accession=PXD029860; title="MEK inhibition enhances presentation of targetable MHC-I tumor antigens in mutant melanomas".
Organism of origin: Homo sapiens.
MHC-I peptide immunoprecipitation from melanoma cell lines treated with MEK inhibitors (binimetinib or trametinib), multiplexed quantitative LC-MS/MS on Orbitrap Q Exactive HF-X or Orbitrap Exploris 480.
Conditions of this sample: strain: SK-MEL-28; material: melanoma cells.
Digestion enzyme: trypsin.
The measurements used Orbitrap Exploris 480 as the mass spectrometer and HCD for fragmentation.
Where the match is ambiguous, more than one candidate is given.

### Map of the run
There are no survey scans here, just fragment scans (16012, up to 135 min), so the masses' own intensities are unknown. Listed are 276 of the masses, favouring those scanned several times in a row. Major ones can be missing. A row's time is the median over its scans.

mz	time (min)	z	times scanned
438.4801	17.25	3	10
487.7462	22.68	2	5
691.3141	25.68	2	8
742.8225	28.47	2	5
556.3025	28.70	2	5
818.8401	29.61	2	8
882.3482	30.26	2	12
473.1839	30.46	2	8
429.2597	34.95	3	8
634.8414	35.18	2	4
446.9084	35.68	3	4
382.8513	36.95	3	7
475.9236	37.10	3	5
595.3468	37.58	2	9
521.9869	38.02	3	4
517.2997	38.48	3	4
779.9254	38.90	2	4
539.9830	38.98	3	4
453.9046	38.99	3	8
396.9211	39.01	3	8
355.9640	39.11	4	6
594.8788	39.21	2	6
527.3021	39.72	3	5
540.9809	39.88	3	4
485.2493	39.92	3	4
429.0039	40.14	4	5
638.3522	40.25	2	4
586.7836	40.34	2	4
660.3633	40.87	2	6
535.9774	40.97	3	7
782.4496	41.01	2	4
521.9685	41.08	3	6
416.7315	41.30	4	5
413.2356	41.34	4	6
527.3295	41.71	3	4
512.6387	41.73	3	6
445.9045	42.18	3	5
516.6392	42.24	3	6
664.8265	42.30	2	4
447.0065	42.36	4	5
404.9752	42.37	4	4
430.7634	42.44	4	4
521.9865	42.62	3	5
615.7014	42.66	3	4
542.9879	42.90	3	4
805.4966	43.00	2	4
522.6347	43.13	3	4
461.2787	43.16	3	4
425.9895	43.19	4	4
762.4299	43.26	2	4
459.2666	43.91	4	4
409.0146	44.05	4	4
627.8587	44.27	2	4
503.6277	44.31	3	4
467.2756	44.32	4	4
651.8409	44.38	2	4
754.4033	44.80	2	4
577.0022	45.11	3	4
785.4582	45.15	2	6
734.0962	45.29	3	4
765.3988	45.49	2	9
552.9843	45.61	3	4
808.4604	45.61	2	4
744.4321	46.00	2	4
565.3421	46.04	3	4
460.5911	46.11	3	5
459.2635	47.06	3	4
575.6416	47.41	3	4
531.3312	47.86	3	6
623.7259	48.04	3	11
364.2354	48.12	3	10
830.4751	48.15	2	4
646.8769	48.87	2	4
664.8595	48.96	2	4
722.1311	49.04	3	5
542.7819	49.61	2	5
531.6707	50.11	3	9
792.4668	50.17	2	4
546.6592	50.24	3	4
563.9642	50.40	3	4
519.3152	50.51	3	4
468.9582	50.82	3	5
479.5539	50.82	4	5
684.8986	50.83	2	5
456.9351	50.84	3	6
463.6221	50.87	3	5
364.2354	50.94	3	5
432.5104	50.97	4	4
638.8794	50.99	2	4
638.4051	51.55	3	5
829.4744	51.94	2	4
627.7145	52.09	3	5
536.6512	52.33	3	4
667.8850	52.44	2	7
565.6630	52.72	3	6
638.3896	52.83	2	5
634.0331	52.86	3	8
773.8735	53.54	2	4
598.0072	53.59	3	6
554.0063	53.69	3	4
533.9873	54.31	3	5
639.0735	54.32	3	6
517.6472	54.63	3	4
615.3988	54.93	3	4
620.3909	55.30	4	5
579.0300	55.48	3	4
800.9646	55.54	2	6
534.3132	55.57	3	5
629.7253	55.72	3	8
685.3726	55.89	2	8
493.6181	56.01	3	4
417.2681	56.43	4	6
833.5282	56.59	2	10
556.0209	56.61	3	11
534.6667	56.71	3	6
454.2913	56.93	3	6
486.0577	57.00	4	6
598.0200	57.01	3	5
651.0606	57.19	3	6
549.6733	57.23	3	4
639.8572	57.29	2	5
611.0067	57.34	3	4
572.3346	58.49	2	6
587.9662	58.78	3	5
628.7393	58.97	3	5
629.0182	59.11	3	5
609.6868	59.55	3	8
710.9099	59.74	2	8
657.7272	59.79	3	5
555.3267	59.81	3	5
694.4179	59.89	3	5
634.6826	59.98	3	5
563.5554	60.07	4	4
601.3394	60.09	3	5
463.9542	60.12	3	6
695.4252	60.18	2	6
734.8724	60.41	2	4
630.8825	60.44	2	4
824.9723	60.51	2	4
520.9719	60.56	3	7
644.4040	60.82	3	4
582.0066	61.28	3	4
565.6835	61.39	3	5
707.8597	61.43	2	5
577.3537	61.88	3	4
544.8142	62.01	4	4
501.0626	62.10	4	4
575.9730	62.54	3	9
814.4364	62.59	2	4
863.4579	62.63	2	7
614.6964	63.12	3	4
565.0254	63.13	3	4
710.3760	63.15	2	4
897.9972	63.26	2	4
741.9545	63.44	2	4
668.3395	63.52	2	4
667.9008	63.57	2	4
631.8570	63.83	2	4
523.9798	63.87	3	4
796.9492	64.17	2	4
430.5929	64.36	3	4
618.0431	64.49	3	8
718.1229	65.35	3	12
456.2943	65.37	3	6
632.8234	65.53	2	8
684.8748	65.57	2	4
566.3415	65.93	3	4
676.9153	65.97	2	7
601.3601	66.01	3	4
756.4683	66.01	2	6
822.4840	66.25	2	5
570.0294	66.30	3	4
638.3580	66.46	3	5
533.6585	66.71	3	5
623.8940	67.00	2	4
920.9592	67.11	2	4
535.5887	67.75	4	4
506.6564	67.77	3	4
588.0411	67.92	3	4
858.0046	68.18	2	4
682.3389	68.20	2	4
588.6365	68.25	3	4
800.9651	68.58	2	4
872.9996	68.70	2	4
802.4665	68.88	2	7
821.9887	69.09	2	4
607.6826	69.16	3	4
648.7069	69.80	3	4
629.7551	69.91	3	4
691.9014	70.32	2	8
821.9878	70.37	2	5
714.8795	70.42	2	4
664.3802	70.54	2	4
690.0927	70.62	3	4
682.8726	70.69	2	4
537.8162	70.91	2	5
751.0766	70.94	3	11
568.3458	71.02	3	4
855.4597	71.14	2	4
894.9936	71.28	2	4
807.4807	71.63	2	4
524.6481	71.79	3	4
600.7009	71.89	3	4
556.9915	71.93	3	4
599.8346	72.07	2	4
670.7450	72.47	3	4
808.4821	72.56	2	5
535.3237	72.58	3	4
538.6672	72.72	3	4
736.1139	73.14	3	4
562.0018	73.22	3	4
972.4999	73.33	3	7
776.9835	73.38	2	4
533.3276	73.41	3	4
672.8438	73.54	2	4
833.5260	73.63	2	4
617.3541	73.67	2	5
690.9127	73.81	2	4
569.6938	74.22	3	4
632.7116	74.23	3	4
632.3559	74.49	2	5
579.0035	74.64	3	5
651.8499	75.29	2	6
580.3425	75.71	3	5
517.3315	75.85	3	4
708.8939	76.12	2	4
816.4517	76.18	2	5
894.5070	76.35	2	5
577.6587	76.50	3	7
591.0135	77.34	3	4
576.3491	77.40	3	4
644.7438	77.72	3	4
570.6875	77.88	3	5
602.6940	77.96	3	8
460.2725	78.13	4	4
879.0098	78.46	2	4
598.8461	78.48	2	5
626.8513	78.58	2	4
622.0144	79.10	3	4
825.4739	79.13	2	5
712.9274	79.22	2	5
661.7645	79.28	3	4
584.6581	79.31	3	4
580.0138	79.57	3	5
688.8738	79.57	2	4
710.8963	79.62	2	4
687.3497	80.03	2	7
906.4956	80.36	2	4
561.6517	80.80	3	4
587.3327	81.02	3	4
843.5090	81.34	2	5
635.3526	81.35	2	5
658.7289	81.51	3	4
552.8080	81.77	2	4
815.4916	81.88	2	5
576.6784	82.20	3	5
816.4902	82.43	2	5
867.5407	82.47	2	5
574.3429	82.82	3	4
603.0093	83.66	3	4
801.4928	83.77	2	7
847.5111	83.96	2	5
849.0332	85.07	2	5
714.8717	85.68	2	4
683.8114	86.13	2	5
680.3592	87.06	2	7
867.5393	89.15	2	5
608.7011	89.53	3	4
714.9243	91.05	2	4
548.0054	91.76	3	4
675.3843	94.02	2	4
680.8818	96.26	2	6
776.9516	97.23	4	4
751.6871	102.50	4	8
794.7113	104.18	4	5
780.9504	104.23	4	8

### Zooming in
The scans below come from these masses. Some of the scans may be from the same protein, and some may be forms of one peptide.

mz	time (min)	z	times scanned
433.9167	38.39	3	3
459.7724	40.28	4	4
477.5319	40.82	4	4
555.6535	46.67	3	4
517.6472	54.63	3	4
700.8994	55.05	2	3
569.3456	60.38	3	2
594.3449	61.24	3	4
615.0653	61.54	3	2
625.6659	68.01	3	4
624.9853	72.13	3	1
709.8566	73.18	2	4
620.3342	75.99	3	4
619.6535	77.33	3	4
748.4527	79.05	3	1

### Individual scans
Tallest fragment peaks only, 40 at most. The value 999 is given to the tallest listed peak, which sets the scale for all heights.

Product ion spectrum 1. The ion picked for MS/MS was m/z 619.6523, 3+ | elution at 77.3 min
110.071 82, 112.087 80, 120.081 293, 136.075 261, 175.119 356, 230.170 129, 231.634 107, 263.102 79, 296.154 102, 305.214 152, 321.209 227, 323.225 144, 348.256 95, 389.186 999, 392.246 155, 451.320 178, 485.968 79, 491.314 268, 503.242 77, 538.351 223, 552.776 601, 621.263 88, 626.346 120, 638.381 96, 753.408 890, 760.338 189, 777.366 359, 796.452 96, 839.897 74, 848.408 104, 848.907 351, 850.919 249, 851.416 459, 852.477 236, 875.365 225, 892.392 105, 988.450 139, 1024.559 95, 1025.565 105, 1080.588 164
Peptide matches:
1) (tmtpro)-SVFDVLDGEEMRR, 0.99
Explained peaks:
mz,ion
175.119,y1
231.634,y3²⁺
296.154,y4²⁺
777.366,y6
389.186,y6²⁺
892.392,y7
503.242,y8²⁺
552.776,y9²⁺
392.246,b1
491.314,b2
638.381,b3
753.408,b4
852.477,b5
1080.588,b7
760.338,y6-NH3
875.365,y7-NH3
988.450,y8-NH3
263.102,int(FD)
112.087,immonium R-NH3
120.081,immonium F
305.214,tag ion

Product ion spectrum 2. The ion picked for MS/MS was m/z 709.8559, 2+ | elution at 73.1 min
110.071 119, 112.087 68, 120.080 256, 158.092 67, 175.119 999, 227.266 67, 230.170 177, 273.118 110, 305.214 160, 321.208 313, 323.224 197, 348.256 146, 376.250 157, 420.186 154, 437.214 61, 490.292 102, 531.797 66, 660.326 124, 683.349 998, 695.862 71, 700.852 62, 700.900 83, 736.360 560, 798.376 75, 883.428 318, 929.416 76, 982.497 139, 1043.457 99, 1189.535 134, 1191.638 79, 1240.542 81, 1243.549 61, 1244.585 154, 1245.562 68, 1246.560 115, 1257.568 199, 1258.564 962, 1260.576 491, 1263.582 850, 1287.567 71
Peptide matches:
1) (tmtpro)-ANMDFVFDR, 0.99
Explained peaks:
mz,ion
175.119,y1
437.214,y3
683.349,y5
798.376,y6
929.416,y7
1043.457,y8
376.250,b1
490.292,b2
736.360,b4
883.428,b5
982.497,b6
1244.585,b8
158.092,y1-NH3
273.118,y2-NH3
420.186,y3-NH3
348.256,a1
700.852,prec-H2O²⁺
112.087,immonium R-NH3
120.080,immonium F
305.214,tag ion

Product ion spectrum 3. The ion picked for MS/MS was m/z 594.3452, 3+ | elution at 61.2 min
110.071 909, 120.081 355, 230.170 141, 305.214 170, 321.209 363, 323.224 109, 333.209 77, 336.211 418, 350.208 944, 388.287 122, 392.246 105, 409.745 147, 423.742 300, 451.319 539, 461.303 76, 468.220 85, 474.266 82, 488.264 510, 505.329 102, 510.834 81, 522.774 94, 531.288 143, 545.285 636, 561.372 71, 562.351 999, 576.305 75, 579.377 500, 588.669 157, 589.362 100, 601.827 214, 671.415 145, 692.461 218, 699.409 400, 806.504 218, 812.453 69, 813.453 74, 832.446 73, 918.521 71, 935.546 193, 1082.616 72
Peptide matches:
1) (tmtpro)-SLGHFENLQK(tmtpro), 0.99
Explained peaks:
mz,ion
451.319,y1
579.377,y2
692.461,y3
806.504,y4
935.546,y5
1082.616,y6
392.246,b1
505.329,b2
562.351,b3
699.409,b4
350.208,b4²⁺
423.742,b5²⁺
488.264,b6²⁺
545.285,b7²⁺
601.827,b8²⁺
918.521,y5-NH3
671.415,a4
588.669,prec-NH3³⁺
110.071,immonium H
120.081,immonium F
305.214,tag ion

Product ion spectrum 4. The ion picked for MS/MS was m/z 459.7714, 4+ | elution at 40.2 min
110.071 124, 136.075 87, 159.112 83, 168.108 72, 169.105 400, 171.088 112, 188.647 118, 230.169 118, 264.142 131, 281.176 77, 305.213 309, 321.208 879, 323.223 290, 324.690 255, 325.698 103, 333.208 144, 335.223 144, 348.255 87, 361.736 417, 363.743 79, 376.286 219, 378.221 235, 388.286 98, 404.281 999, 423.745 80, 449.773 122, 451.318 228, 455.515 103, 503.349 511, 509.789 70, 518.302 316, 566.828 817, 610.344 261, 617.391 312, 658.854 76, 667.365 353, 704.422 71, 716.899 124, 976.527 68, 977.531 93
Peptide matches:
1) (tmtpro)-VVNSPHRQYK(tmtpro), 0.99
Explained peaks:
mz,ion
451.318,y1
449.773,y4²⁺
518.302,y5²⁺
566.828,y6²⁺
378.221,y6³⁺
610.344,y7²⁺
667.365,y8²⁺
716.899,y9²⁺
404.281,b1
503.349,b2
617.391,b3
704.422,b4
509.789,y5-NH3²⁺
658.854,y8-NH3²⁺
376.286,a1
455.515,prec-NH3⁴⁺
110.071,immonium H
136.075,immonium Y
305.213,tag ion

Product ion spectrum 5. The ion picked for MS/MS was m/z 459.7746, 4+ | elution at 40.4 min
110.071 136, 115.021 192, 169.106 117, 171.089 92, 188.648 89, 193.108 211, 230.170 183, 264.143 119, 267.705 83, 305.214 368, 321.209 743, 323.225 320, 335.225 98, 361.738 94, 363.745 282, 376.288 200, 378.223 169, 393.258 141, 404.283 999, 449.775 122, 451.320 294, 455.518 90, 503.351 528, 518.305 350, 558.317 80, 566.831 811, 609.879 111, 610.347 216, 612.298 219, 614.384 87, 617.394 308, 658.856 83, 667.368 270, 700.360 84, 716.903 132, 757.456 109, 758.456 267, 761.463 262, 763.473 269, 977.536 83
The same precursor as scan 4 and at about the same time. Shared peaks include that scan's y1, y4²⁺, y5²⁺, y6²⁺, y6³⁺, y7²⁺, y8²⁺ and y9²⁺.
Peptide matches:
1) (tmtpro)-VVNSPHRQYK(tmtpro), 0.99
Explained peaks:
mz,ion
451.320,y1
614.384,y2
449.775,y4²⁺
518.305,y5²⁺
566.831,y6²⁺
378.223,y6³⁺
610.347,y7²⁺
667.368,y8²⁺
716.903,y9²⁺
404.283,b1
503.351,b2
617.394,b3
558.317,y6-NH3²⁺
658.856,y8-NH3²⁺
376.288,a1
455.518,prec-NH3⁴⁺
110.071,immonium H
305.214,tag ion

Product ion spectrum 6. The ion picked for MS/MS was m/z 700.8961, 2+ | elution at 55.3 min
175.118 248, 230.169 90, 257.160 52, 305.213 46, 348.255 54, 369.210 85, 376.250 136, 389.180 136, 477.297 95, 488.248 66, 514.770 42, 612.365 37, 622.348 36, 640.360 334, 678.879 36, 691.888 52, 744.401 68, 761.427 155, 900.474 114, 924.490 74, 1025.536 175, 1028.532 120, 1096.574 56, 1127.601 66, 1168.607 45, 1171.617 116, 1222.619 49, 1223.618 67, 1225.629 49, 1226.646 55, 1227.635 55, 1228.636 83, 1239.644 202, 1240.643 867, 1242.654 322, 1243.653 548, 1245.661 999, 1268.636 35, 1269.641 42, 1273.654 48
Peptide matches:
1) (tmtpro)-ATYPYQVVR, 0.99
Explained peaks:
mz,ion
175.118,y1
761.427,y6
924.490,y7
1025.536,y8
376.250,b1
477.297,b2
640.360,b3
900.474,b5
1028.532,b6
1127.601,b7
257.160,y2-NH3
744.401,y6-NH3
622.348,b3-H2O
348.255,a1
612.365,a3
691.888,prec-H2O²⁺
389.180,int(PYQ)
488.248,int(PYQV)
305.213,tag ion

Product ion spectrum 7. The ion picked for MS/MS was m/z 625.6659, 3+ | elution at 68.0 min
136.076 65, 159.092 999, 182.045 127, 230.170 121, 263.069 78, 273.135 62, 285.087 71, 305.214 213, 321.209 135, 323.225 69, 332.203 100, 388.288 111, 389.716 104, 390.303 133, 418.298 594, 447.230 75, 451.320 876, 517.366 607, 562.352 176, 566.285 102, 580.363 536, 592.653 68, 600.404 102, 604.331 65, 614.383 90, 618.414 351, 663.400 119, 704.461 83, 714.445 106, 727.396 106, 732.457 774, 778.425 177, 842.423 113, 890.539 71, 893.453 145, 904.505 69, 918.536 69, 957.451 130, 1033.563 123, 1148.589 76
Peptide matches:
1) (tmtpro)-GLVTGWDDM(ox)EK(tmtpro), 0.95
Explained peaks:
mz,ion
451.320,y1
580.363,y2
727.396,y3
842.423,y4
957.451,y5
732.457,b5
918.536,b6
1033.563,b7
1148.589,b8
562.352,y2-H2O
663.400,y3-CH4SO
778.425,y4-CH4SO
893.453,y5-CH4SO
714.445,b5-H2O
704.461,a5
890.539,a6
604.331,prec-CH4SO³⁺
263.069,int(DM(ox))
159.092,immonium W
305.214,tag ion

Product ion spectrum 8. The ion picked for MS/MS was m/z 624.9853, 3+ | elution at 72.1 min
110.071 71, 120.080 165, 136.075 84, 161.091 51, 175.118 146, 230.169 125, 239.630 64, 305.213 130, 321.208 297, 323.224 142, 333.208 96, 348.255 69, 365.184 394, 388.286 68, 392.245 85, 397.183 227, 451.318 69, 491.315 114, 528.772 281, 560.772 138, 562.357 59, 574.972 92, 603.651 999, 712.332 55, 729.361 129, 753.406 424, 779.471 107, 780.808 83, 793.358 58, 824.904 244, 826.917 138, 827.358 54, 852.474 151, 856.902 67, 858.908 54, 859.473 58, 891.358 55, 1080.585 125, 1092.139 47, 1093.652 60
Relative to scan 1, the neutral mass is about 16.00 Da heavier. Recurring here: scan 1's b1, b2, b4, b5, b7 and y1. Moved by the same mass, divided by the ion's charge: scan 1's y3²⁺ to 239.630, y6 to 793.358, y6²⁺ to 397.183, y9²⁺ to 560.772.
Peptide matches:
1) (tmtpro)-SVFDVLDGEEM(ox)RR, 0.99
Explained peaks:
mz,ion
175.118,y1
239.630,y3²⁺
793.358,y6
397.183,y6²⁺
560.772,y9²⁺
392.245,b1
491.315,b2
753.406,b4
852.474,b5
1080.585,b7
729.361,y6-CH4SO
365.184,y6-CH4SO²⁺
891.358,y7-NH3
528.772,y9-CH4SO²⁺
603.651,prec-CH4SO³⁺
120.080,immonium F
305.213,tag ion

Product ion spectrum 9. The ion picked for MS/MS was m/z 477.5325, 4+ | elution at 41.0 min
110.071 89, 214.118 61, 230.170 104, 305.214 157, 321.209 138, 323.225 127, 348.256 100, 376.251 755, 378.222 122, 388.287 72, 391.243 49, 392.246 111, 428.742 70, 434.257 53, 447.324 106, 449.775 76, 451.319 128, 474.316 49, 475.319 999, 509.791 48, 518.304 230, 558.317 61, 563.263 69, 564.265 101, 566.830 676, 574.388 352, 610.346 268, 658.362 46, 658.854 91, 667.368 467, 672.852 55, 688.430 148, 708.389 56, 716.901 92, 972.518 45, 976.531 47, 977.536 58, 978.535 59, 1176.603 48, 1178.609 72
Against scan 5, this peptide measures about 71.03 Da heavier. Recurring here: that scan's y1, y4²⁺, y5²⁺, y6²⁺, y6³⁺, y7²⁺, y8²⁺ and y9²⁺. Shifted by that mass: scan 5's b1 to 475.319 (b2 here), b2 to 574.388 (b3 here), b3 to 688.430 (b4 here).
Peptide matches:
1) (tmtpro)-AVVNSPHRQYK(tmtpro), 0.99
Explained peaks:
mz,ion
451.319,y1
449.775,y4²⁺
518.304,y5²⁺
566.830,y6²⁺
378.222,y6³⁺
610.346,y7²⁺
667.368,y8²⁺
716.901,y9²⁺
376.251,b1
475.319,b2
574.388,b3
688.430,b4
509.791,y5-NH3²⁺
558.317,y6-NH3²⁺
658.362,y8-H2O²⁺
658.854,y8-NH3²⁺
708.389,y9-NH3²⁺
348.256,a1
447.324,a2
214.118,int(VN)
110.071,immonium H
305.214,tag ion

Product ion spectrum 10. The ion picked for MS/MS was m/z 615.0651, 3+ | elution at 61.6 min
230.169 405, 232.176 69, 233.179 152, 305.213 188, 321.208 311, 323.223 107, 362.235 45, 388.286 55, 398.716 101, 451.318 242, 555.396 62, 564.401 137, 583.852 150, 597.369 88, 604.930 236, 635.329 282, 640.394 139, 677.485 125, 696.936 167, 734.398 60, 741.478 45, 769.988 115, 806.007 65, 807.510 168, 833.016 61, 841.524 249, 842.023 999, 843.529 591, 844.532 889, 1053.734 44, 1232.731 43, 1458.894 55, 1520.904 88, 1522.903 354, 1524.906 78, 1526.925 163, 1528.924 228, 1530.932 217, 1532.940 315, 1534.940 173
Peptide matches:
1) (tmtpro)-GTGDVK(tmtpro)LLK(tmtpro), 0.99
Explained peaks:
mz,ion
451.318,y1
564.401,y2
677.485,y3
555.396,y4²⁺
604.930,y5²⁺
741.478,y8²⁺
362.235,b1
635.329,b4
734.398,b5
583.852,b6²⁺
640.394,b7²⁺
696.936,b8²⁺
305.213,tag ion

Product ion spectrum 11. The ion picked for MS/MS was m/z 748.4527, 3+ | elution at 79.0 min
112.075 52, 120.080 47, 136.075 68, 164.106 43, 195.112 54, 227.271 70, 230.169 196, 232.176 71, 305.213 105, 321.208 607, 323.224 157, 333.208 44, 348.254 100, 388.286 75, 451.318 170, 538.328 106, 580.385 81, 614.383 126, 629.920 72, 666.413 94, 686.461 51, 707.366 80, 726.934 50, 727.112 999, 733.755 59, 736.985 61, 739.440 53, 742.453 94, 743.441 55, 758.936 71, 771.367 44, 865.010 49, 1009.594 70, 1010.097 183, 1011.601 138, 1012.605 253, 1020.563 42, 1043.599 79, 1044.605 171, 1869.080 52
Peptide matches:
1) (tmtpro)-GM(ox)FDTLVK(tmtpro)IYK(tmtpro), 0.90
Explained peaks:
mz,ion
451.318,y1
614.383,y2
580.385,y4²⁺
629.920,y5²⁺
686.461,y6²⁺
736.985,y7²⁺
771.367,b4
758.936,b8²⁺
707.366,b4-CH4SO
1020.563,b7-CH4SO
727.112,prec-CH4SO³⁺
120.080,immonium F
136.075,immonium Y
305.213,tag ion

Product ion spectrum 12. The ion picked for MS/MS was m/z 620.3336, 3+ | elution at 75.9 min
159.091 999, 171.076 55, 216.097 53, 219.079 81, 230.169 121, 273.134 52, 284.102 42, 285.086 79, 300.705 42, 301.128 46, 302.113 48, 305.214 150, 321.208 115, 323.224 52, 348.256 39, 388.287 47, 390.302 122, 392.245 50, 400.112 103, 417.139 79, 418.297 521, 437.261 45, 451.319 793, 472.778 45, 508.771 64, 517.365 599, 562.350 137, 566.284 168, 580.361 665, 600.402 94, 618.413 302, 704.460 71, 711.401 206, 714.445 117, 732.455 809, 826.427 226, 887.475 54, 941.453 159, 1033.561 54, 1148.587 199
Compared with scan 7, the neutral mass is about 16.00 Da lighter. Shared peaks include scan 7's b5, b7, b8, y1 and y2. Shifted by that mass: that scan's y3 to 711.401, y4 to 826.427, y5 to 941.453.
Peptide matches:
1) (tmtpro)-GLVTGWDDMEK(tmtpro), 0.95
Explained peaks:
mz,ion
451.319,y1
580.361,y2
711.401,y3
826.427,y4
941.453,y5
732.455,b5
1033.561,b7
1148.587,b8
562.350,y2-H2O
714.445,b5-H2O
704.460,a5
302.113,int(WD)
417.139,int(WDD)
159.091,immonium W
305.214,tag ion

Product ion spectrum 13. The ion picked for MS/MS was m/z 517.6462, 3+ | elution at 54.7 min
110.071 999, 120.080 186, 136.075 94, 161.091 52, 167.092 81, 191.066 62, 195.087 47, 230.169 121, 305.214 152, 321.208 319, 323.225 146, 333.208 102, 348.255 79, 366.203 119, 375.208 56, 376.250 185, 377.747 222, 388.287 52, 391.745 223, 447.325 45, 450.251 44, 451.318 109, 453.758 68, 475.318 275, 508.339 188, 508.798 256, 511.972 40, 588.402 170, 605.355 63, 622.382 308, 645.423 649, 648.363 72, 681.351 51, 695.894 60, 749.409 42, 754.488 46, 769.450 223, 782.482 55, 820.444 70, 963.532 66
Peptide matches:
1) (tmtpro)-AVIGHFNGK(tmtpro), 0.99
Explained peaks:
mz,ion
451.318,y1
508.339,y2
622.382,y3
769.450,y4
453.758,y5²⁺
963.532,y6
376.250,b1
475.318,b2
588.402,b3
645.423,b4
782.482,b5
391.745,b5²⁺
605.355,y3-NH3
348.255,a1
447.325,a2
754.488,a5
511.972,prec-NH3³⁺
167.092,int(GH-CO)
195.087,int(GH)
110.071,immonium H
120.080,immonium F
305.214,tag ion

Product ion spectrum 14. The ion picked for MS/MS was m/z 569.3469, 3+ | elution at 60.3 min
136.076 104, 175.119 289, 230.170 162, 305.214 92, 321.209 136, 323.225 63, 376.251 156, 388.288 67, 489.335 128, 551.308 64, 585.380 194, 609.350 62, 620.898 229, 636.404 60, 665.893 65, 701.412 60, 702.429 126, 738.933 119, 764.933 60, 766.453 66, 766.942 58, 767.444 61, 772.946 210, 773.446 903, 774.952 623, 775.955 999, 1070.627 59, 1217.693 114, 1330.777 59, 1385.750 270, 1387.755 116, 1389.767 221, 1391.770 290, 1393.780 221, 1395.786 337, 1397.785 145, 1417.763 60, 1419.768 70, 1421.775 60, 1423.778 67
Peptide matches:
1) (tmtpro)-AIFTK(tmtpro)AYQR, 0.99
Explained peaks:
mz,ion
175.119,y1
1070.627,y6
1217.693,y7
609.350,y7²⁺
1330.777,y8
665.893,y8²⁺
376.251,b1
489.335,b2
636.404,b3
585.380,b5²⁺
620.898,b6²⁺
702.429,b7²⁺
766.453,b8²⁺
136.076,immonium Y
305.214,tag ion

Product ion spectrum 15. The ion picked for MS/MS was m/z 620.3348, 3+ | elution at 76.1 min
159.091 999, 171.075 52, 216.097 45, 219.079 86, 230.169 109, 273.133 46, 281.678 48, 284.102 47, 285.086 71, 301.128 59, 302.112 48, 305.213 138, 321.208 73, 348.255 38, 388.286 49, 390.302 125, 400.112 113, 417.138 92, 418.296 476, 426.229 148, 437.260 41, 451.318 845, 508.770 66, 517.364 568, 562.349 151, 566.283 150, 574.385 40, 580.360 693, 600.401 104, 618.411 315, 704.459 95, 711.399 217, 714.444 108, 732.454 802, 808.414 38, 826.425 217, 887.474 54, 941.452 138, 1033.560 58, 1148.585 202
Same precursor as scan 12 and at about the same time. Recurring here: scan 12's b5, b7, b8, y1, y2, y3, y4 and y5.
Peptide matches:
1) (tmtpro)-GLVTGWDDMEK(tmtpro), 0.95
Explained peaks:
mz,ion
451.318,y1
580.360,y2
711.399,y3
826.425,y4
941.452,y5
574.385,b3
732.454,b5
1033.560,b7
1148.585,b8
562.349,y2-H2O
281.678,y2-H2O²⁺
808.414,y4-H2O
714.444,b5-H2O
704.459,a5
302.112,int(WD)
417.138,int(WDD)
159.091,immonium W
305.213,tag ion

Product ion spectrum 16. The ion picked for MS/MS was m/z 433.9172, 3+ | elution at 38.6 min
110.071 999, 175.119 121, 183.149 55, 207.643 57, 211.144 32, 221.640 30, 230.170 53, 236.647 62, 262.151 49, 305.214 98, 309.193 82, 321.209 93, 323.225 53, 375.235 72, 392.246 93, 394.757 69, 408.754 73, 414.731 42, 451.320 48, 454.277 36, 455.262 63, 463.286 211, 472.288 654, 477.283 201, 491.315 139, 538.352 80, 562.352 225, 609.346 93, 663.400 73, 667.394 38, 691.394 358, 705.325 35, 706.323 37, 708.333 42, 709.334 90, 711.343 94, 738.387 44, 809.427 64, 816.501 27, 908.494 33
Peptide matches:
1) (tmtpro)-SVAEHPLSR, 0.99
Explained peaks:
mz,ion
175.119,y1
262.151,y2
375.235,y3
472.288,y4
236.647,y4²⁺
609.346,y5
738.387,y6
809.427,y7
908.494,y8
392.246,b1
491.315,b2
562.352,b3
691.394,b4
414.731,b5²⁺
454.277,y4-H2O
455.262,y4-NH3
663.400,a4
183.149,int(PL-CO)
211.144,int(PL)
110.071,immonium H
305.214,tag ion

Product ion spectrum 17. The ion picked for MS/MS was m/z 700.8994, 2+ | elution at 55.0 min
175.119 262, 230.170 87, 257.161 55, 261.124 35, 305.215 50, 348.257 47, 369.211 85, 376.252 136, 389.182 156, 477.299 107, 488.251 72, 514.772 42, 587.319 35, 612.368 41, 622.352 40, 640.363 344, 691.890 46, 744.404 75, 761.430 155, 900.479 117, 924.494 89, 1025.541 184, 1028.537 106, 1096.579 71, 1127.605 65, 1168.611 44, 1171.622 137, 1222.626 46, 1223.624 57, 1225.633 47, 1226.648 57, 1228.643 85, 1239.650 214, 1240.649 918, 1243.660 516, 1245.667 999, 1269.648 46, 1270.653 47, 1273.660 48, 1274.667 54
Same precursor as scan 6 and at about the same time. Recurring here: scan 6's b3, b5, b6, b7, y1, y6, y7 and y8.
Peptide matches:
1) (tmtpro)-ATYPYQVVR, 0.99
Explained peaks:
mz,ion
175.119,y1
761.430,y6
924.494,y7
1025.541,y8
376.252,b1
477.299,b2
640.363,b3
900.479,b5
1028.537,b6
1127.605,b7
257.161,y2-NH3
744.404,y6-NH3
622.352,b3-H2O
348.257,a1
612.368,a3
691.890,prec-H2O²⁺
389.182,int(PYQ)
488.251,int(PYQV)
587.319,int(PYQVV)
305.215,tag ion

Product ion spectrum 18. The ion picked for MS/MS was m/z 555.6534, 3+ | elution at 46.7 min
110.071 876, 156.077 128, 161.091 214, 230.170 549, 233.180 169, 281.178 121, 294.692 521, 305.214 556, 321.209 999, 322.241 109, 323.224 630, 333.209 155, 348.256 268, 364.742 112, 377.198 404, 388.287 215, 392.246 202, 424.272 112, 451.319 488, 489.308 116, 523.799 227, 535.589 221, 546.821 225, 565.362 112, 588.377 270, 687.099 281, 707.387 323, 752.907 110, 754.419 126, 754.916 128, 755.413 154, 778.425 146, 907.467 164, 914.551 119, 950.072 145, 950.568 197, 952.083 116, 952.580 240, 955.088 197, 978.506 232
Peptide matches:
1) (tmtpro)-STVDAEAVHK(tmtpro), 0.99
Explained peaks:
mz,ion
451.319,y1
588.377,y2
294.692,y2²⁺
392.246,b1
707.387,b4
778.425,b5
907.467,b6
978.506,b7
110.071,immonium H
305.214,tag ion

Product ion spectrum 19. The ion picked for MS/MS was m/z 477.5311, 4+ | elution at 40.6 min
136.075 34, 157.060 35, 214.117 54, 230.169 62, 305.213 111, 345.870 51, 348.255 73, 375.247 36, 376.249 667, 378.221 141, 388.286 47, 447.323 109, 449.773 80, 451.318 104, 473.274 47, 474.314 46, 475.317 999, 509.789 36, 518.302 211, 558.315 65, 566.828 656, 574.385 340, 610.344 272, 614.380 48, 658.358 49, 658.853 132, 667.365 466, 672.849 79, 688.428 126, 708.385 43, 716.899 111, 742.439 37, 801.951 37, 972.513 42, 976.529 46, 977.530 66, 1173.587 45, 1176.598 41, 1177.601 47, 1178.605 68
The same precursor as scan 9 and at about the same time. Shared peaks include scan 9's y1, y4²⁺, y5²⁺, y6²⁺, y6³⁺, y7²⁺, y8²⁺ and y9²⁺.
Peptide matches:
1) (tmtpro)-AVVNSPHRQYK(tmtpro), 0.99
Explained peaks:
mz,ion
451.318,y1
614.380,y2
742.439,y3
449.773,y4²⁺
518.302,y5²⁺
345.870,y5³⁺
566.828,y6²⁺
378.221,y6³⁺
610.344,y7²⁺
667.365,y8²⁺
716.899,y9²⁺
376.249,b1
475.317,b2
574.385,b3
688.428,b4
509.789,y5-NH3²⁺
558.315,y6-NH3²⁺
658.358,y8-H2O²⁺
658.853,y8-NH3²⁺
708.385,y9-NH3²⁺
348.255,a1
447.323,a2
473.274,prec-NH3⁴⁺
214.117,int(VN)
136.075,immonium Y
305.213,tag ion

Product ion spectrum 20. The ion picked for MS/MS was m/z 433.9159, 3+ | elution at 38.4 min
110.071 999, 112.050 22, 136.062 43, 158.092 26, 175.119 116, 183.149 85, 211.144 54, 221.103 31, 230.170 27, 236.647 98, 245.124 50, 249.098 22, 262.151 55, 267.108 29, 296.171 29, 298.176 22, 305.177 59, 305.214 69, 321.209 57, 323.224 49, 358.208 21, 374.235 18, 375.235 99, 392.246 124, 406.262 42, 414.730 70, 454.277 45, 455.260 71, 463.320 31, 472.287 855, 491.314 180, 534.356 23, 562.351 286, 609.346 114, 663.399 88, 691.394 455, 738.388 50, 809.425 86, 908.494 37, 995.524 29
The same precursor as scan 16 and at about the same time. The peaks in common include scan 16's y2, y3, y4, y4²⁺, y5, y6, y7 and y8.
Peptide matches:
1) (tmtpro)-SVAEHPLSR, 0.99
Explained peaks:
mz,ion
175.119,y1
262.151,y2
375.235,y3
472.287,y4
236.647,y4²⁺
609.346,y5
305.177,y5²⁺
738.388,y6
809.425,y7
908.494,y8
392.246,b1
491.314,b2
562.351,b3
691.394,b4
414.730,b5²⁺
158.092,y1-NH3
245.124,y2-NH3
358.208,y3-NH3
454.277,y4-H2O
455.260,y4-NH3
296.171,y5-H2O²⁺
463.320,a2
534.356,a3
663.399,a4
183.149,int(PL-CO)
211.144,int(PL)
249.098,int(EH-H2O)
267.108,int(EH)
298.176,int(PLS)
110.071,immonium H
305.214,tag ion

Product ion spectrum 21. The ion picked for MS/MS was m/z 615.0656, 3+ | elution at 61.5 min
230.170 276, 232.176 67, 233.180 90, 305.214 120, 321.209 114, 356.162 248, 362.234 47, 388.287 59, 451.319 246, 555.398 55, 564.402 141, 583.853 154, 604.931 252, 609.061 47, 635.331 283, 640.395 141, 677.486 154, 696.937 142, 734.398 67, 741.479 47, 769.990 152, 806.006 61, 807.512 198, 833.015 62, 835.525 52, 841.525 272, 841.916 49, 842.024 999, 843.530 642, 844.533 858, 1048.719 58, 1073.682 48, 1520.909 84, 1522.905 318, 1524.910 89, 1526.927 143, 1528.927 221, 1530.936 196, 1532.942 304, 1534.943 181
The same precursor as scan 10 and at about the same time. The peaks in common include scan 10's b7²⁺, b8²⁺, y1, y2, y3, y4²⁺, y5²⁺ and y8²⁺.
Peptide matches:
1) (tmtpro)-GTGDVK(tmtpro)LLK(tmtpro), 0.99
Explained peaks:
mz,ion
451.319,y1
564.402,y2
677.486,y3
555.398,y4²⁺
604.931,y5²⁺
741.479,y8²⁺
362.234,b1
635.331,b4
734.398,b5
583.853,b6²⁺
640.395,b7²⁺
696.937,b8²⁺
609.061,prec-H2O³⁺
305.214,tag ion

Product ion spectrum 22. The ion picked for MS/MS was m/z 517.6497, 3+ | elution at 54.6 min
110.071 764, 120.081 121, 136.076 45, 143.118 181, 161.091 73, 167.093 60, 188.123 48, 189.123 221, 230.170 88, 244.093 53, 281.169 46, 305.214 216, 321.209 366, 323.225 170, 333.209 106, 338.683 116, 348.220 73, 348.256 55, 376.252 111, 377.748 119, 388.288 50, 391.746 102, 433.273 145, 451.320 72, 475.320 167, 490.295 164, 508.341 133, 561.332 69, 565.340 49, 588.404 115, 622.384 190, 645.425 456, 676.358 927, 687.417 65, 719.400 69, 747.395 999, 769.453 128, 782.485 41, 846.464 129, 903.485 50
Same precursor as scan 13 and at about the same time. The peaks in common include that scan's b3, b4, b5, b5²⁺, y1, y2, y3 and y4.
Peptide matches:
1) (tmtpro)-AVIGHFNGK(tmtpro), 0.99
Explained peaks:
mz,ion
451.320,y1
508.341,y2
622.384,y3
769.453,y4
376.252,b1
475.320,b2
588.404,b3
645.425,b4
782.485,b5
391.746,b5²⁺
348.256,a1
110.071,immonium H
120.081,immonium F
305.214,tag ion

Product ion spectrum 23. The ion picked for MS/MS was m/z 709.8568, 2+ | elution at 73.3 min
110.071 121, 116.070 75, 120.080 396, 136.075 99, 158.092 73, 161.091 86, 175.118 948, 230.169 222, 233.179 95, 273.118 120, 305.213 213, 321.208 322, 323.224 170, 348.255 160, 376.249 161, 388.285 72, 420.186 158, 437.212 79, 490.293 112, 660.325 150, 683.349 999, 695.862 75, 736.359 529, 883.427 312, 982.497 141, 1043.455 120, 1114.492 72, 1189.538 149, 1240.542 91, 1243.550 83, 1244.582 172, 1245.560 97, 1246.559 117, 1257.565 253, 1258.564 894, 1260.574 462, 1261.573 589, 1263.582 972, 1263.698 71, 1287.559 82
The same precursor as scan 2 and at about the same time. The peaks in common include scan 2's b4, b5, b6, b8, y1, y3, y5 and y8.
Peptide matches:
1) (tmtpro)-ANMDFVFDR, 0.99
Explained peaks:
mz,ion
175.118,y1
437.212,y3
683.349,y5
1043.455,y8
376.249,b1
490.293,b2
736.359,b4
883.427,b5
982.497,b6
1244.582,b8
158.092,y1-NH3
273.118,y2-NH3
420.186,y3-NH3
348.255,a1
120.080,immonium F
305.213,tag ion

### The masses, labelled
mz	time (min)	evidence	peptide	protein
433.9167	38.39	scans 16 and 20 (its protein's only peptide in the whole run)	(tmtpro)-SVAEHPLSR	URB1 (rests on one peptide)
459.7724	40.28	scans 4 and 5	(tmtpro)-VVNSPHRQYK(tmtpro)	SLC25A32
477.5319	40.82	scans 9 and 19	(tmtpro)-AVVNSPHRQYK(tmtpro)	SLC25A32
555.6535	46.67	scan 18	(tmtpro)-STVDAEAVHK(tmtpro)	MSH6
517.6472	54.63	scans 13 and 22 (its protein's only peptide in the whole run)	(tmtpro)-AVIGHFNGK(tmtpro)	RBMS1 (rests on one peptide)
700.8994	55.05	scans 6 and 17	(tmtpro)-ATYPYQVVR	SLC25A32
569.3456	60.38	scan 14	(tmtpro)-AIFTK(tmtpro)AYQR	MSH6
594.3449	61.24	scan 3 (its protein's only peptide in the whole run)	(tmtpro)-SLGHFENLQK(tmtpro)	CIZ1 (rests on one peptide)
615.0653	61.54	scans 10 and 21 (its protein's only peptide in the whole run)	(tmtpro)-GTGDVK(tmtpro)LLK(tmtpro)	RANBP1 (rests on one peptide)
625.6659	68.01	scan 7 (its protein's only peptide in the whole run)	(tmtpro)-GLVTGWDDM(ox)EK(tmtpro)	ACTRT1 (rests on one peptide)
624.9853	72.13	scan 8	(tmtpro)-SVFDVLDGEEM(ox)RR	CMTR1
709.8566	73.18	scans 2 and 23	(tmtpro)-ANMDFVFDR	CMTR1
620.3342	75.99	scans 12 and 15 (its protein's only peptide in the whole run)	(tmtpro)-GLVTGWDDMEK(tmtpro)	ACTRT1 (rests on one peptide)
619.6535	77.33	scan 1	(tmtpro)-SVFDVLDGEEMRR	CMTR1
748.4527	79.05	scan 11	(tmtpro)-GM(ox)FDTLVK(tmtpro)IYK(tmtpro)	SLC25A32

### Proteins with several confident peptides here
- Scans 1, 2, 8 and 23: 2 peptides of Cap-specific mRNA (nucleoside-2'-O-)-methyltransferase 1 (CMTR1, Q8N1G2). These scans cover residues 204-216 and 241-249 of its 835 residues.
- Scans 4, 5, 6, 9, 11, 17 and 19: 4 peptides of Solute carrier family 25 member 32 (SLC25A32, Q9H2D1). These scans cover residues 154-175 and 241-249 of its 315 residues.
- Scans 14 and 18: 2 peptides of DNA mismatch repair protein Msh6 (MSH6, P52701). These scans cover residues 724-732 and 1343-1352 of its 1360 residues.